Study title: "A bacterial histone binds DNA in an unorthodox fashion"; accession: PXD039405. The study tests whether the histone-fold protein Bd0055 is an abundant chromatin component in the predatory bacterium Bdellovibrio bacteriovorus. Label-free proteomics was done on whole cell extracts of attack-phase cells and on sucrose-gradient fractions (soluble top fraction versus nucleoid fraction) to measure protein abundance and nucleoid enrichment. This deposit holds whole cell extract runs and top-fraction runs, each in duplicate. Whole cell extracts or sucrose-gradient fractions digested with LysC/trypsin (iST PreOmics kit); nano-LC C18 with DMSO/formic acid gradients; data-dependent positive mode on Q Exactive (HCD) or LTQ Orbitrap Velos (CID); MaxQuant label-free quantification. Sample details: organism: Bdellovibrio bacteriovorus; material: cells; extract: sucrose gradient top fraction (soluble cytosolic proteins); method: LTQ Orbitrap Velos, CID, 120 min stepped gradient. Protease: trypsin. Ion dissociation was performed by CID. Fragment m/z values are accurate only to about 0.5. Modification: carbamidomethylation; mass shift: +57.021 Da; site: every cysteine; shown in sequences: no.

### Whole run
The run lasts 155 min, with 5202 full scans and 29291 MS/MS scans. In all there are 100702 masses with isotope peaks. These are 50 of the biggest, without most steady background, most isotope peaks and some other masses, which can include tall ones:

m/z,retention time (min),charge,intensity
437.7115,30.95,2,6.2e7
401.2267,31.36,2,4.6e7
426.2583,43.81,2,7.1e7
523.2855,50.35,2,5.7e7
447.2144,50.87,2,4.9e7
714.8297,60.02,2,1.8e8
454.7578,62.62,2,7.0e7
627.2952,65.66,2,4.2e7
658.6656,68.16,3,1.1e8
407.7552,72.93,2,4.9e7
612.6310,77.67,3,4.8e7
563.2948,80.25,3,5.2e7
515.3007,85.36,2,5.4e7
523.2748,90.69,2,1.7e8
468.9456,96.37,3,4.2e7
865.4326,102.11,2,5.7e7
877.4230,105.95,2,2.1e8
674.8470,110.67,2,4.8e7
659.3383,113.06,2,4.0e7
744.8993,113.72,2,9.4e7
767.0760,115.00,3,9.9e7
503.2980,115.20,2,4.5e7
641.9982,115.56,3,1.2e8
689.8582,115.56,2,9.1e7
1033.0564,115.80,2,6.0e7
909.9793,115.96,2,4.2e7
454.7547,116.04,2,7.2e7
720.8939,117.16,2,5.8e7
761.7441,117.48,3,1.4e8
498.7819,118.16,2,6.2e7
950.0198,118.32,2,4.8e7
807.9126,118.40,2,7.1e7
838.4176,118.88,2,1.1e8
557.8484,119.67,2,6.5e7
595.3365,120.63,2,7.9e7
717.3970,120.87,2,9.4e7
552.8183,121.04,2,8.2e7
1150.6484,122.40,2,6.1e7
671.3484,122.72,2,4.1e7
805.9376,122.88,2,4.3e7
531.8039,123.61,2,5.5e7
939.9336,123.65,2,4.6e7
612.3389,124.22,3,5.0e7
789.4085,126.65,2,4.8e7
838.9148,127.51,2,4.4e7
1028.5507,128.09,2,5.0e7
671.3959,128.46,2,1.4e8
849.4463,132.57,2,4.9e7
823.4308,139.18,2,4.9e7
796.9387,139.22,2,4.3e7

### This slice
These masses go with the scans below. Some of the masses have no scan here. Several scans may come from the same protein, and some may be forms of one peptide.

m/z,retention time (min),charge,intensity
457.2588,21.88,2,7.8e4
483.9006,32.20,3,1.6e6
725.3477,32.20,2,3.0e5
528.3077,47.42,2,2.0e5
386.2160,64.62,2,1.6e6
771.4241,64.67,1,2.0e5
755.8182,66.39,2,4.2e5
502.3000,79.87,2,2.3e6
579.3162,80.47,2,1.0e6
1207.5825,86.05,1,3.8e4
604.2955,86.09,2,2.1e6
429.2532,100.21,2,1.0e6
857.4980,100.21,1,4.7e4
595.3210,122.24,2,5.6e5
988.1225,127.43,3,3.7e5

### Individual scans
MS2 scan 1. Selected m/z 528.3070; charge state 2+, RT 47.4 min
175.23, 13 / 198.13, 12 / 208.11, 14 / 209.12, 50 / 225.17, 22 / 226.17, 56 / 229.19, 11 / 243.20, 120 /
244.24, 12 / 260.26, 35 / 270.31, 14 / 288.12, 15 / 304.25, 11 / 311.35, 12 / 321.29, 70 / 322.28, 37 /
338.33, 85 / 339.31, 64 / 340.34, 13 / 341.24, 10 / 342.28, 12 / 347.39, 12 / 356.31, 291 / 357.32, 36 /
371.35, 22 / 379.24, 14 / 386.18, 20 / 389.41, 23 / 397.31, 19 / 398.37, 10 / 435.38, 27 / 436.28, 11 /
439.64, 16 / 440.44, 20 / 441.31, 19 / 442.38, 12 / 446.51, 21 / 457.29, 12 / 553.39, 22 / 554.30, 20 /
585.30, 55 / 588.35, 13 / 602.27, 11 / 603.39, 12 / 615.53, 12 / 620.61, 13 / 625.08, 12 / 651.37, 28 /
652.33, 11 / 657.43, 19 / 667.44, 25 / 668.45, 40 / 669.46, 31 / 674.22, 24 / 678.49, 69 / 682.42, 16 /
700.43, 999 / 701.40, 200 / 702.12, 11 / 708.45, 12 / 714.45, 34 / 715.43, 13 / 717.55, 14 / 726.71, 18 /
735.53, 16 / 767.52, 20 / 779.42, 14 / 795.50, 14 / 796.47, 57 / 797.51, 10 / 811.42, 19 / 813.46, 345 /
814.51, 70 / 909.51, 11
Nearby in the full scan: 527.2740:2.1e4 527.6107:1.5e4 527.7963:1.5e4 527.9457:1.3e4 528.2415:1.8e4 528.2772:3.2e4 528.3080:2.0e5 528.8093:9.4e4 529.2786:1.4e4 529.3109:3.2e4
Fragment ions: 260.26 y2 +IK, 389.41 y3 +E, 700.43 y6 +PVD, 813.46 y7 +I, 243.20 b2 +NK, 356.31 b3 +I, 667.44 b6 +PVD, 371.35 y3-H2O, 585.30 y5-H2O, 225.17 b2-H2O, 226.17 b2-NH3, 338.33 b3-H2O, 435.38 b4-H2O, 357.32 b3 isotope, 701.40 y6 isotope, 814.51 y7 isotope
Likeliest peptide: NKIPVDEIK 90%
From: AMP-ligase (Bd3151, Q6MIK4)

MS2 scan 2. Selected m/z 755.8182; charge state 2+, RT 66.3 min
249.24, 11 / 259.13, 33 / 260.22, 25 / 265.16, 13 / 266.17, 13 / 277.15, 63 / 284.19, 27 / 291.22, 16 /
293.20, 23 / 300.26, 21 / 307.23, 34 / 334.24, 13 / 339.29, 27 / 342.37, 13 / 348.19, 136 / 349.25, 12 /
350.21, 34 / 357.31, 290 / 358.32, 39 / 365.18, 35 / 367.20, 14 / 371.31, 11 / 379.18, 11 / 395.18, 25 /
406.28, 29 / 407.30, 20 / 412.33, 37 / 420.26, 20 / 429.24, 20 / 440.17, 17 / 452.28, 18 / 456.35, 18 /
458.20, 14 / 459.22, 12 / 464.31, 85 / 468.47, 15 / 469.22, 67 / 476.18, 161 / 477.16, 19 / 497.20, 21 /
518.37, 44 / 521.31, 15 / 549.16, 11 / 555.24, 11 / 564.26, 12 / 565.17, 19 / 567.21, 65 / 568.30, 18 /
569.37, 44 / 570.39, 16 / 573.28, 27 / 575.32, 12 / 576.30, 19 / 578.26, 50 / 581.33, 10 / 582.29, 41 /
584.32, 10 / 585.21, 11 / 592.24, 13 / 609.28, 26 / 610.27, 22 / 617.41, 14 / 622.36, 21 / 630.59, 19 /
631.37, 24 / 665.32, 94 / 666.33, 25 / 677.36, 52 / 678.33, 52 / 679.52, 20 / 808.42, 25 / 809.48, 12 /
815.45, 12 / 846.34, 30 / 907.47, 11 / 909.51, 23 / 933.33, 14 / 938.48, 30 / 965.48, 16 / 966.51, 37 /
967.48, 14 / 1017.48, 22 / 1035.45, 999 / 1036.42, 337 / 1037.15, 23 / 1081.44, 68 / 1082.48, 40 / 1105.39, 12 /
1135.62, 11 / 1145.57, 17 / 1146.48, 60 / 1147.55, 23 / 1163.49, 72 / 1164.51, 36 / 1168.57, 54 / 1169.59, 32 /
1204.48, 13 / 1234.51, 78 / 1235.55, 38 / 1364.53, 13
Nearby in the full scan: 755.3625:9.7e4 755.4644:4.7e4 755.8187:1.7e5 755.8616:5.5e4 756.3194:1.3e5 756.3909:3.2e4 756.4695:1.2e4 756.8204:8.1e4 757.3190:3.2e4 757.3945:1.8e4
Fragment ions: 307.23 y2 +CK, 406.28 y3 +V, 578.26 y5 +GD, 665.32 y6 +S, 938.48 y8 +WS, 1035.45 y9 +P, 518.37 y9++, 1163.49 y10 +Q, 582.29 y10++, 1234.51 y11 +A, 277.15 b2 +M(ox)E, 348.19 b3 +A, 476.18 b4 +Q, 573.28 b5 +P, 846.34 b7 +WS, 1017.48 y9-H2O, 1146.48 y10-NH3, 259.13 b2-H2O, 477.16 b4 isotope, 666.33 y6 isotope, 1036.42 y9 isotope, 1147.55 y10-NH3 isotope, 1164.51 y10 isotope, 1235.55 y11 isotope
Likeliest peptide: M(ox)EAQPWSSGDVCK 99%
From: AMP-ligase (Bd3151, Q6MIK4)

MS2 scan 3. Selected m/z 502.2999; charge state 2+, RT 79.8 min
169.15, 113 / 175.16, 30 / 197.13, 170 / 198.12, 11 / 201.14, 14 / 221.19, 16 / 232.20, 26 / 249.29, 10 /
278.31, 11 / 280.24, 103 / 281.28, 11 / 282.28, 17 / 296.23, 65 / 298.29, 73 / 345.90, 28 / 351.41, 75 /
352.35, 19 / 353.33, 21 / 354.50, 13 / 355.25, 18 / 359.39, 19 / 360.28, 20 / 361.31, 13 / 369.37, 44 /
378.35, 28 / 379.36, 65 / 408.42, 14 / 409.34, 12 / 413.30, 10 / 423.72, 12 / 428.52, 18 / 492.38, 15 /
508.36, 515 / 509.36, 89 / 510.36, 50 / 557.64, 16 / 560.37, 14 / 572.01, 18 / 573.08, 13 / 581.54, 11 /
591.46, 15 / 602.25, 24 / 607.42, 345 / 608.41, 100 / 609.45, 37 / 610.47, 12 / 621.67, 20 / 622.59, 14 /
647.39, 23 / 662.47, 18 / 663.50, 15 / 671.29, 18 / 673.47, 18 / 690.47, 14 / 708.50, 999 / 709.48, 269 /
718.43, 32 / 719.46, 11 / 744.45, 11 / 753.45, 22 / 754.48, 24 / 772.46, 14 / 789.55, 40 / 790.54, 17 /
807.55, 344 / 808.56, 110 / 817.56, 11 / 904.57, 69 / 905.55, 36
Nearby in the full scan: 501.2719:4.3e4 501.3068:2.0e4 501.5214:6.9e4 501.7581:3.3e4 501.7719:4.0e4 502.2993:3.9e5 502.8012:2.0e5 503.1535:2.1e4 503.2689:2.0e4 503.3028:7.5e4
Fragment ions: 175.16 y1 +R, 232.20 y2 +G, 508.36 y4 +IY, 607.42 y5 +V, 708.50 y6 +T, 807.55 y7 +V, 904.57 y8 +P, 197.13 b2 +VP, 296.23 b3 +V, 609.45 b6 +TVI, 789.55 y7-H2O, 379.36 b4-H2O, 754.48 b7-H2O, 169.15 a2, 369.37 a4, 509.36 y4 isotope, 608.41 y5 isotope, 610.47 b6 isotope, 709.48 y6 isotope, 808.56 y7 isotope, 905.55 y8 isotope
Likeliest peptide: VPVTVIYGR 99%
From: AMP-ligase (Bd3151, Q6MIK4)

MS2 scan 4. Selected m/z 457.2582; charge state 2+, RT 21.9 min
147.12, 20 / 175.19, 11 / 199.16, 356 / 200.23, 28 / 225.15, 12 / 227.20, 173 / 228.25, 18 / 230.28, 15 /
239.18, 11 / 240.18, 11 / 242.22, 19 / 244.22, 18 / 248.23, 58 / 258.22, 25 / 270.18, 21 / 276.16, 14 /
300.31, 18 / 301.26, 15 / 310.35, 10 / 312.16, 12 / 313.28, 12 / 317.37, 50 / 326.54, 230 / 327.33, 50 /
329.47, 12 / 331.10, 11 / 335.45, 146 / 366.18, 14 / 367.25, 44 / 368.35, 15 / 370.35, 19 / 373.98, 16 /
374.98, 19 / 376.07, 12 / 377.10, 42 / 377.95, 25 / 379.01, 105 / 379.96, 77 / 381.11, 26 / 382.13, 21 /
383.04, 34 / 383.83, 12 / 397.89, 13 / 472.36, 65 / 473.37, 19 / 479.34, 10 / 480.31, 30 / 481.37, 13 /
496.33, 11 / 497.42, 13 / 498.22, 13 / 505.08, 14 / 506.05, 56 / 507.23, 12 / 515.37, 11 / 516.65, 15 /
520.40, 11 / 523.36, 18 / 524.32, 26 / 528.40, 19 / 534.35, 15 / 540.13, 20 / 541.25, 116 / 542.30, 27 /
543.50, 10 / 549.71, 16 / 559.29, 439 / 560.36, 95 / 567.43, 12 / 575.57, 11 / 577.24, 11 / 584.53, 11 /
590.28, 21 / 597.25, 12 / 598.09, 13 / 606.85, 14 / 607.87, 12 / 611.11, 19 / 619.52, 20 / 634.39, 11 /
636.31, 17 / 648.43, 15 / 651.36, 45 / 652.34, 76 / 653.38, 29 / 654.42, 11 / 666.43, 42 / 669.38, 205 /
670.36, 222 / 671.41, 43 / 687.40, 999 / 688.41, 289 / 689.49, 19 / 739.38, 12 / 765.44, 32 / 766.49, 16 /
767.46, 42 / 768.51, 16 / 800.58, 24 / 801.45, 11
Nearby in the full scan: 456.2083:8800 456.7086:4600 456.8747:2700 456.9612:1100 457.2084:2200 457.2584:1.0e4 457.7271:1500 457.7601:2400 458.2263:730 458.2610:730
Fragment ions: 248.23 y2 +TK, 472.36 y4 +SH, 559.29 y5 +S, 687.40 y6 +Q, 800.58 y7 +I, 227.20 b2 +LI, 666.43 b6, 767.46 b7 +T, 367.25 y3-H2O, 541.25 y5-H2O, 669.38 y6-H2O, 670.36 y6-NH3, 335.45 y6-H2O++, 199.16 a2, 368.35 y3-H2O isotope, 473.37 y4 isotope, 560.36 y5 isotope, 671.41 y6-NH3 isotope, 688.41 y6 isotope, 768.51 b7 isotope, 801.45 y7 isotope
Likeliest peptide: LIQSSHTK 99%
From: AMP-ligase (Bd3151, Q6MIK4)

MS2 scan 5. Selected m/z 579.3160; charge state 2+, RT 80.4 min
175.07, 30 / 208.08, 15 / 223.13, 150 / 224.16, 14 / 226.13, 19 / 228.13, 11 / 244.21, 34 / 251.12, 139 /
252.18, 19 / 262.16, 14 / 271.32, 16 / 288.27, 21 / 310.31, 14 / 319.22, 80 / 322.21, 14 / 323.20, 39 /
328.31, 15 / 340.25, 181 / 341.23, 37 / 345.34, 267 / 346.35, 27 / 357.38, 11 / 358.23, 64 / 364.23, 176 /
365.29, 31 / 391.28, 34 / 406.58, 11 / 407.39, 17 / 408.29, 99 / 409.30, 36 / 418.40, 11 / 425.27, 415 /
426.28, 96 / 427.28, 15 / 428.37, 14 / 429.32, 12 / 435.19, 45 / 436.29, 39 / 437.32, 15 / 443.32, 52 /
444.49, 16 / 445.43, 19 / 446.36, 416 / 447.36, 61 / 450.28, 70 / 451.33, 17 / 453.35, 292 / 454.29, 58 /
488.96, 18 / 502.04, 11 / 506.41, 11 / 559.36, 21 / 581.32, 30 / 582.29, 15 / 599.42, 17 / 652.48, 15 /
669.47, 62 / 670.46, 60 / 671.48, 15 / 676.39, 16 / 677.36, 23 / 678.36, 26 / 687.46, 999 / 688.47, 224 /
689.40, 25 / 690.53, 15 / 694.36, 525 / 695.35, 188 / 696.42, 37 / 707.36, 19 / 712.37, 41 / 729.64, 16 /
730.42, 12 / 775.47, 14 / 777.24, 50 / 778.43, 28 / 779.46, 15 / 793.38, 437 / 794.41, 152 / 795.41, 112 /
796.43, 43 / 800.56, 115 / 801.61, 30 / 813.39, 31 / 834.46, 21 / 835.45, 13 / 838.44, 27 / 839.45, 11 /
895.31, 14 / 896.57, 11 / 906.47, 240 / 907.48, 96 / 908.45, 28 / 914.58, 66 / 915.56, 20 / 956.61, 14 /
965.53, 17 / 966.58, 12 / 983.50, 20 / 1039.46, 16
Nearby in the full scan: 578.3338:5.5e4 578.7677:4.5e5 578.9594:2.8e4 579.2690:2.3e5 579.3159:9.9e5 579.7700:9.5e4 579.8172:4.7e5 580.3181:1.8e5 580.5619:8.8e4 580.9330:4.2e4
Fragment ions: 175.07 y1 +R, 288.27 y2 +L, 345.34 y3 +G, 446.36 y4 +T, 559.36 y5 +L, 687.46 y6 +Q, 800.56 y7 +I, 914.58 y8 +N, 244.21 b2 +EN, 358.23 b3 +N, 712.37 b6 +IQL, 813.39 b7 +T, 983.50 b9 +GL, 669.47 y6-H2O, 340.25 b3-H2O, 453.35 b4-H2O, 581.32 b5-H2O, 694.36 b6-H2O, 443.32 a4, 447.36 y4 isotope, 688.47 y6 isotope, 695.35 b6-H2O isotope, 801.61 y7 isotope, 915.56 y8 isotope
Likeliest peptide: ENNIQLTGLR 99%
From: AMP-ligase (Bd3151, Q6MIK4)

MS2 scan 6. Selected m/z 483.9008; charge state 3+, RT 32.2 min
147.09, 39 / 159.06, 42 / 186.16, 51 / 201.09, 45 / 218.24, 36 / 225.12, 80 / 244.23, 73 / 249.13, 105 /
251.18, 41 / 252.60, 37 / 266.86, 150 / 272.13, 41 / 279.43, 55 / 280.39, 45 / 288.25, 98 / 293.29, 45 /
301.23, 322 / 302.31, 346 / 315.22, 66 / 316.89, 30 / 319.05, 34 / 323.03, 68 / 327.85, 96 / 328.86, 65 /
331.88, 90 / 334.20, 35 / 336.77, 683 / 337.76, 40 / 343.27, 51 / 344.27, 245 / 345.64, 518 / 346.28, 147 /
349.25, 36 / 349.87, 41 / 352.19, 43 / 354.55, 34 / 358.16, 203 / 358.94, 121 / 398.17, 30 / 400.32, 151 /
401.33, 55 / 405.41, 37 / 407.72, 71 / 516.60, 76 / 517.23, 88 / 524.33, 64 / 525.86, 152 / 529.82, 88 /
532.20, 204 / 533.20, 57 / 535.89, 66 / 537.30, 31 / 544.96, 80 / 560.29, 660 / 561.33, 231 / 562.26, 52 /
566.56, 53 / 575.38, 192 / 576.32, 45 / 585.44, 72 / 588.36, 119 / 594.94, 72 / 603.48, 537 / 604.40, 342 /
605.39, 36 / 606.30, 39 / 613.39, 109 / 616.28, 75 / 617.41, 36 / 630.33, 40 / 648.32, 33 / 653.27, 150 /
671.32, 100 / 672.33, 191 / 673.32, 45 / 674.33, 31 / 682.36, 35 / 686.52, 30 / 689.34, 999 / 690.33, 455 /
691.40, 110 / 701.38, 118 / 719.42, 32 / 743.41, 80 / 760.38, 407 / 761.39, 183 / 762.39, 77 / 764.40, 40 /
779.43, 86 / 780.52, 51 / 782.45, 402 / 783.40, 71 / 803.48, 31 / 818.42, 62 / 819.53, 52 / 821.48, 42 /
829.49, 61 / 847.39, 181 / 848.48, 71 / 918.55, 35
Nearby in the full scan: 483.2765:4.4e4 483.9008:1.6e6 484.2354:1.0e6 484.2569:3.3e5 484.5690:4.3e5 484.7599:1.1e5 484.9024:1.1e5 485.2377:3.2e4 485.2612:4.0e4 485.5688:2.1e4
Fragment ions: 147.09 y1 +K, 244.23 y2 +P, 301.23 y3 +G, 400.32 y4 +V, 560.29 y5 +C, 689.34 y6 +E, 760.38 y7 +A, 847.39 y8 +S, 544.96 y11++ +LGA, 613.39 y12++ +H, 225.12 b2 +SH, 532.20 b5 +HLG, 266.86 b5++, 302.31 b6++ +A, 345.64 b7++ +S, 525.86 b10++ +AEC, 575.38 b11++ +V, 671.32 y6-H2O, 336.77 b7-H2O++, 334.20 a3, 603.48 b6 or b12++, 672.33 y6-NH3 or b7-H2O, 401.33 y4 isotope, 533.20 b5 isotope, 561.33 y5 isotope, 848.48 y8 isotope
Likeliest peptide: SHHLGASAECVGPK 99%
From: AMP-ligase (Bd3151, Q6MIK4)

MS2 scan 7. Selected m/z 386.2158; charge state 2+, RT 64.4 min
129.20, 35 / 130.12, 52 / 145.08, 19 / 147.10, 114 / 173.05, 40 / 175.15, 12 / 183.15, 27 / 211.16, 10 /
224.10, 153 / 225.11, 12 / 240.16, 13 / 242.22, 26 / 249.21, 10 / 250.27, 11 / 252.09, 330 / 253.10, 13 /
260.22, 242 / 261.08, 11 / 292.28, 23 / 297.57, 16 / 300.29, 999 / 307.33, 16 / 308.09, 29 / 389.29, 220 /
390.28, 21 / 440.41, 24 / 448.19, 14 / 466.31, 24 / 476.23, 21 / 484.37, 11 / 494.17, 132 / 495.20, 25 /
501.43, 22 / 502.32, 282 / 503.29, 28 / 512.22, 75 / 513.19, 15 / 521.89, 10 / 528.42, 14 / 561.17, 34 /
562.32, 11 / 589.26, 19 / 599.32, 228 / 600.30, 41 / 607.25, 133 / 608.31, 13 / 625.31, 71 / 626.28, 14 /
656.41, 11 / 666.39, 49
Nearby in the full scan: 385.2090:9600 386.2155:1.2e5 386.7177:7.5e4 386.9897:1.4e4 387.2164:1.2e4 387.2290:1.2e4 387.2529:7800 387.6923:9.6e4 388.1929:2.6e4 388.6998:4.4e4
Fragment ions: 147.10 y1 +K, 260.22 y2 +L, 389.29 y3 +E, 502.32 y4 +I, 599.32 y5 +P, 300.29 y5++, 173.05 b2 +DG, 512.22 b5 +PIE, 625.31 b6 +L, 130.12 y1-NH3, 252.09 b3-H2O, 494.17 b5-H2O, 607.25 b6-H2O, 390.28 y3 isotope, 495.20 b5-H2O isotope, 503.29 y4 isotope, 513.19 b5 isotope, 600.30 y5 isotope, 608.31 b6-H2O isotope, 626.28 b6 isotope
Likeliest peptide: DGPIELK 99%
From: AMP-ligase (Bd3151, Q6MIK4)

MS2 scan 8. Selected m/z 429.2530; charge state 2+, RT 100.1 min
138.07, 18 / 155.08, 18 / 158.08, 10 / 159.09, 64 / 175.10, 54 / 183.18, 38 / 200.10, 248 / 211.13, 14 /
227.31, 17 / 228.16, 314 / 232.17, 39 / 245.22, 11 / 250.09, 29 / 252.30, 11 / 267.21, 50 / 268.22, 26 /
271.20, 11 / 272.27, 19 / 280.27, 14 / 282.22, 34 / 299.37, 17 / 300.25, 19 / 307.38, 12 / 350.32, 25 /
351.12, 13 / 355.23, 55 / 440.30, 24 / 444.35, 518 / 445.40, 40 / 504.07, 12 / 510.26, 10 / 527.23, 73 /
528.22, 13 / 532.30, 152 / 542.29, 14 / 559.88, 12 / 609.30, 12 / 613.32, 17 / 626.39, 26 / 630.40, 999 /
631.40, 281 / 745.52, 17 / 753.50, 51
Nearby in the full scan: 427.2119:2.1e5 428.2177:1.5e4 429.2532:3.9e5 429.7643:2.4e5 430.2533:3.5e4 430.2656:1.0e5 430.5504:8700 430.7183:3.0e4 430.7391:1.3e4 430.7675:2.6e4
Fragment ions: 175.10 y1 +R, 232.17 y2 +G, 444.35 y4 +IV, 630.40 y5 +W, 228.16 b2 +NL, 527.23 b4 +WI, 626.39 b5 +V, 200.10 a2, 159.09 W immonium, 445.40 y4 isotope, 528.22 b4 isotope, 631.40 y5 isotope
Likeliest peptide: NLWIVGR 99%
From: AMP-ligase (Bd3151, Q6MIK4)

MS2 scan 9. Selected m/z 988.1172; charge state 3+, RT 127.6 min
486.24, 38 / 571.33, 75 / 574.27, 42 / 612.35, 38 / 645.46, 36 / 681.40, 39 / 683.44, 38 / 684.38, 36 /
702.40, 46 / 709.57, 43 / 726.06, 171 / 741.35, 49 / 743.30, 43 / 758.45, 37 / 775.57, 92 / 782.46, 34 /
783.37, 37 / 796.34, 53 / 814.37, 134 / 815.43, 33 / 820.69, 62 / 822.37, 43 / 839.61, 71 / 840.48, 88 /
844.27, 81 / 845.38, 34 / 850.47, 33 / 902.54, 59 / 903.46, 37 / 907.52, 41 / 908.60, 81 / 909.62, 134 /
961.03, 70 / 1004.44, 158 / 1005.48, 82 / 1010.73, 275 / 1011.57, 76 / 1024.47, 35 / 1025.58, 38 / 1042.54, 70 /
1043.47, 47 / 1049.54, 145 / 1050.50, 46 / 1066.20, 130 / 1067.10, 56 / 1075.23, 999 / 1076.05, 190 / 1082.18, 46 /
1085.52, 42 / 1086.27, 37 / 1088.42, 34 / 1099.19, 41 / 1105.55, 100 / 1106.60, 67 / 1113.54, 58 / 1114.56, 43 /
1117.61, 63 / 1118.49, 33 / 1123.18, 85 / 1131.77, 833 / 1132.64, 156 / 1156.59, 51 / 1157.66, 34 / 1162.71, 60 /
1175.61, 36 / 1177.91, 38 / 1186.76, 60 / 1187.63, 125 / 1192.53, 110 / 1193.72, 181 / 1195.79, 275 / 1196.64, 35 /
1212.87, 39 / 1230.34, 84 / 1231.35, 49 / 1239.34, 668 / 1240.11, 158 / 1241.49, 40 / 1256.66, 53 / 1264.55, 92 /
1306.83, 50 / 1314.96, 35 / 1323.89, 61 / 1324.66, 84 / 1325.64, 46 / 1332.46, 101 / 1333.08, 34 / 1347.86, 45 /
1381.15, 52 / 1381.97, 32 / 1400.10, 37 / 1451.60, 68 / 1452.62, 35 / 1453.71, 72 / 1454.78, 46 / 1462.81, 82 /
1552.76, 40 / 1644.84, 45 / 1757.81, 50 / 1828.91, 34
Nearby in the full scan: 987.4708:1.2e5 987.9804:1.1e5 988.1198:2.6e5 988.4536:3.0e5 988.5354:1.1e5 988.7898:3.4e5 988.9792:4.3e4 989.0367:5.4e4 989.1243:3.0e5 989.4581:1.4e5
Fragment ions: 571.33 y4, 743.30 y6 +GD, 844.27 y7 +T, 1004.44 y8 +C, 1117.61 y9 +I, 1264.55 y10 +F, 726.06 y12++ +GE, 775.57 y13++ +V, 961.03 y17++, 1010.73 y18++ +V, 1075.23 y19++ +E, 1131.77 y20++ +I, 1195.79 y21++ +Q, 1239.34 y22++ +S, 1332.46 y23++ +W, 486.24 b4, 814.37 b7 +SQI, 1042.54 b9 +EV, 1113.54 b10 +A, 1066.20 y19-H2O++, 1230.34 y22-H2O++, 796.34 b7-H2O, 1024.47 b9-H2O, 1187.63 b22-H2O++, 815.43 b7 isotope, 845.38 y7 isotope, 1005.48 y8 isotope, 1043.47 b9 isotope, 1114.56 b10 isotope, 1118.49 y9 isotope
Likeliest peptide: DSPWSQIEVANGEVGEFICTGDHVCR 99%
From: AMP-ligase (Bd3151, Q6MIK4)

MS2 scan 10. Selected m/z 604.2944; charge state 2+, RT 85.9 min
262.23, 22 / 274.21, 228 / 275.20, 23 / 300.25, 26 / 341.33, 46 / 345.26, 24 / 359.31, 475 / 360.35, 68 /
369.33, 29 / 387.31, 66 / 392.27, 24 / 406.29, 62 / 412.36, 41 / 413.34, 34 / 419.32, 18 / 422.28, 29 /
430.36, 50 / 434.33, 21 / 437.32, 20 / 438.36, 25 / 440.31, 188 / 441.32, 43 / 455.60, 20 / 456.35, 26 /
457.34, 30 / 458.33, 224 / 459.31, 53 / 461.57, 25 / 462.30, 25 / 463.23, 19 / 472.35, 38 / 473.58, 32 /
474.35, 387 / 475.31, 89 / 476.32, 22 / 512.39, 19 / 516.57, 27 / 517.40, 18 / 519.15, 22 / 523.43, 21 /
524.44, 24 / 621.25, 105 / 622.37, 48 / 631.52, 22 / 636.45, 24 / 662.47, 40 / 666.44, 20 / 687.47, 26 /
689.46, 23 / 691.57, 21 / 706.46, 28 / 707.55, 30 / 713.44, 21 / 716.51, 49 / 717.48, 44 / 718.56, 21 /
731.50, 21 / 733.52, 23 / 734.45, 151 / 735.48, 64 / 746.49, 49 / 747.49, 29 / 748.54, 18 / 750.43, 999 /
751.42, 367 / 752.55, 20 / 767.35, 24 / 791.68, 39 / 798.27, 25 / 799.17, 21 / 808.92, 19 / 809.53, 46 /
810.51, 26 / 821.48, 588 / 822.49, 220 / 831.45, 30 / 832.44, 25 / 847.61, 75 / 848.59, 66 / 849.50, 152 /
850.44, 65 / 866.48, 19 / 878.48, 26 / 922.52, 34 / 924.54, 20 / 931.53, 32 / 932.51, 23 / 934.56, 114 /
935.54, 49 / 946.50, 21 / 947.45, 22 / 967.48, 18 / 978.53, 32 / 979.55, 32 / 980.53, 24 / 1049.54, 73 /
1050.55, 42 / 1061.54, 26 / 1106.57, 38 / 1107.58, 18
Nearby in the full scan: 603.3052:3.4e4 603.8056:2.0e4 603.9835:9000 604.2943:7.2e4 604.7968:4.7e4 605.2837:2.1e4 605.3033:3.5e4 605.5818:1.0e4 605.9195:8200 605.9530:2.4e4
Fragment ions: 262.23 y2 +DK, 359.31 y3 +P, 474.35 y4 +D, 750.43 y6 +YI, 821.48 y7 +A, 934.56 y8 +L, 1049.54 y9 +D, 1106.57 y10 +G, 274.21 b3 +TGD, 387.31 b4 +L, 458.33 b5 +A, 621.25 b6 +Y, 734.45 b7 +I, 849.50 b8 +D, 946.50 b9 +P, 1061.54 b10 +D, 369.33 b4-H2O, 440.31 b5-H2O, 716.51 b7-H2O, 831.45 b8-H2O, 360.35 y3 isotope, 441.32 b5-H2O isotope, 459.31 b5 isotope, 475.31 y4 isotope, 622.37 b6 isotope, 735.48 b7 isotope, 751.42 y6 isotope, 822.49 y7 isotope, 850.44 b8 isotope, 935.54 y8 isotope, 1050.55 y9 isotope, 1107.58 y10 isotope
Likeliest peptide: TGDLAYIDPDK 99%
From: AMP-ligase (Bd3151, Q6MIK4)

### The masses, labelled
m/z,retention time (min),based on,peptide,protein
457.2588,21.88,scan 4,LIQSSHTK,AMP-ligase (Q6MIK4)
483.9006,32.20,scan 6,SHHLGASAECVGPK,AMP-ligase (Q6MIK4)
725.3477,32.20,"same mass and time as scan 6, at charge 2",SHHLGASAECVGPK,AMP-ligase (Q6MIK4)
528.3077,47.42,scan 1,NKIPVDEIK,AMP-ligase (Q6MIK4)
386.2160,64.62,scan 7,DGPIELK,AMP-ligase (Q6MIK4)
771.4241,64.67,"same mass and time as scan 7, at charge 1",DGPIELK,AMP-ligase (Q6MIK4)
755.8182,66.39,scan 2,M(ox)EAQPWSSGDVCK,AMP-ligase (Q6MIK4)
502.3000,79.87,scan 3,VPVTVIYGR,AMP-ligase (Q6MIK4)
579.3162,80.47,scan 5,ENNIQLTGLR,AMP-ligase (Q6MIK4)
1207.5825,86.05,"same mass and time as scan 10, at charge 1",TGDLAYIDPDK,AMP-ligase (Q6MIK4)
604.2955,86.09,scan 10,TGDLAYIDPDK,AMP-ligase (Q6MIK4)
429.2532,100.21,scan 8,NLWIVGR,AMP-ligase (Q6MIK4)
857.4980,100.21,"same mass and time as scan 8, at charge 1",NLWIVGR,AMP-ligase (Q6MIK4)
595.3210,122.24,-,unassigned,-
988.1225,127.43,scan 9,DSPWSQIEVANGEVGEFICTGDHVCR,AMP-ligase (Q6MIK4)

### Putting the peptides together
- Scans 1, 2, 3, 4, 5, 6, 7, 8, 9 and 10: 10 peptides of AMP-ligase (Bd3151, Q6MIK4). These scans cover residues 108-115, 159-180, 352-365, 527-536, 616-648, 673-690 and 765-773 of its 805 residues.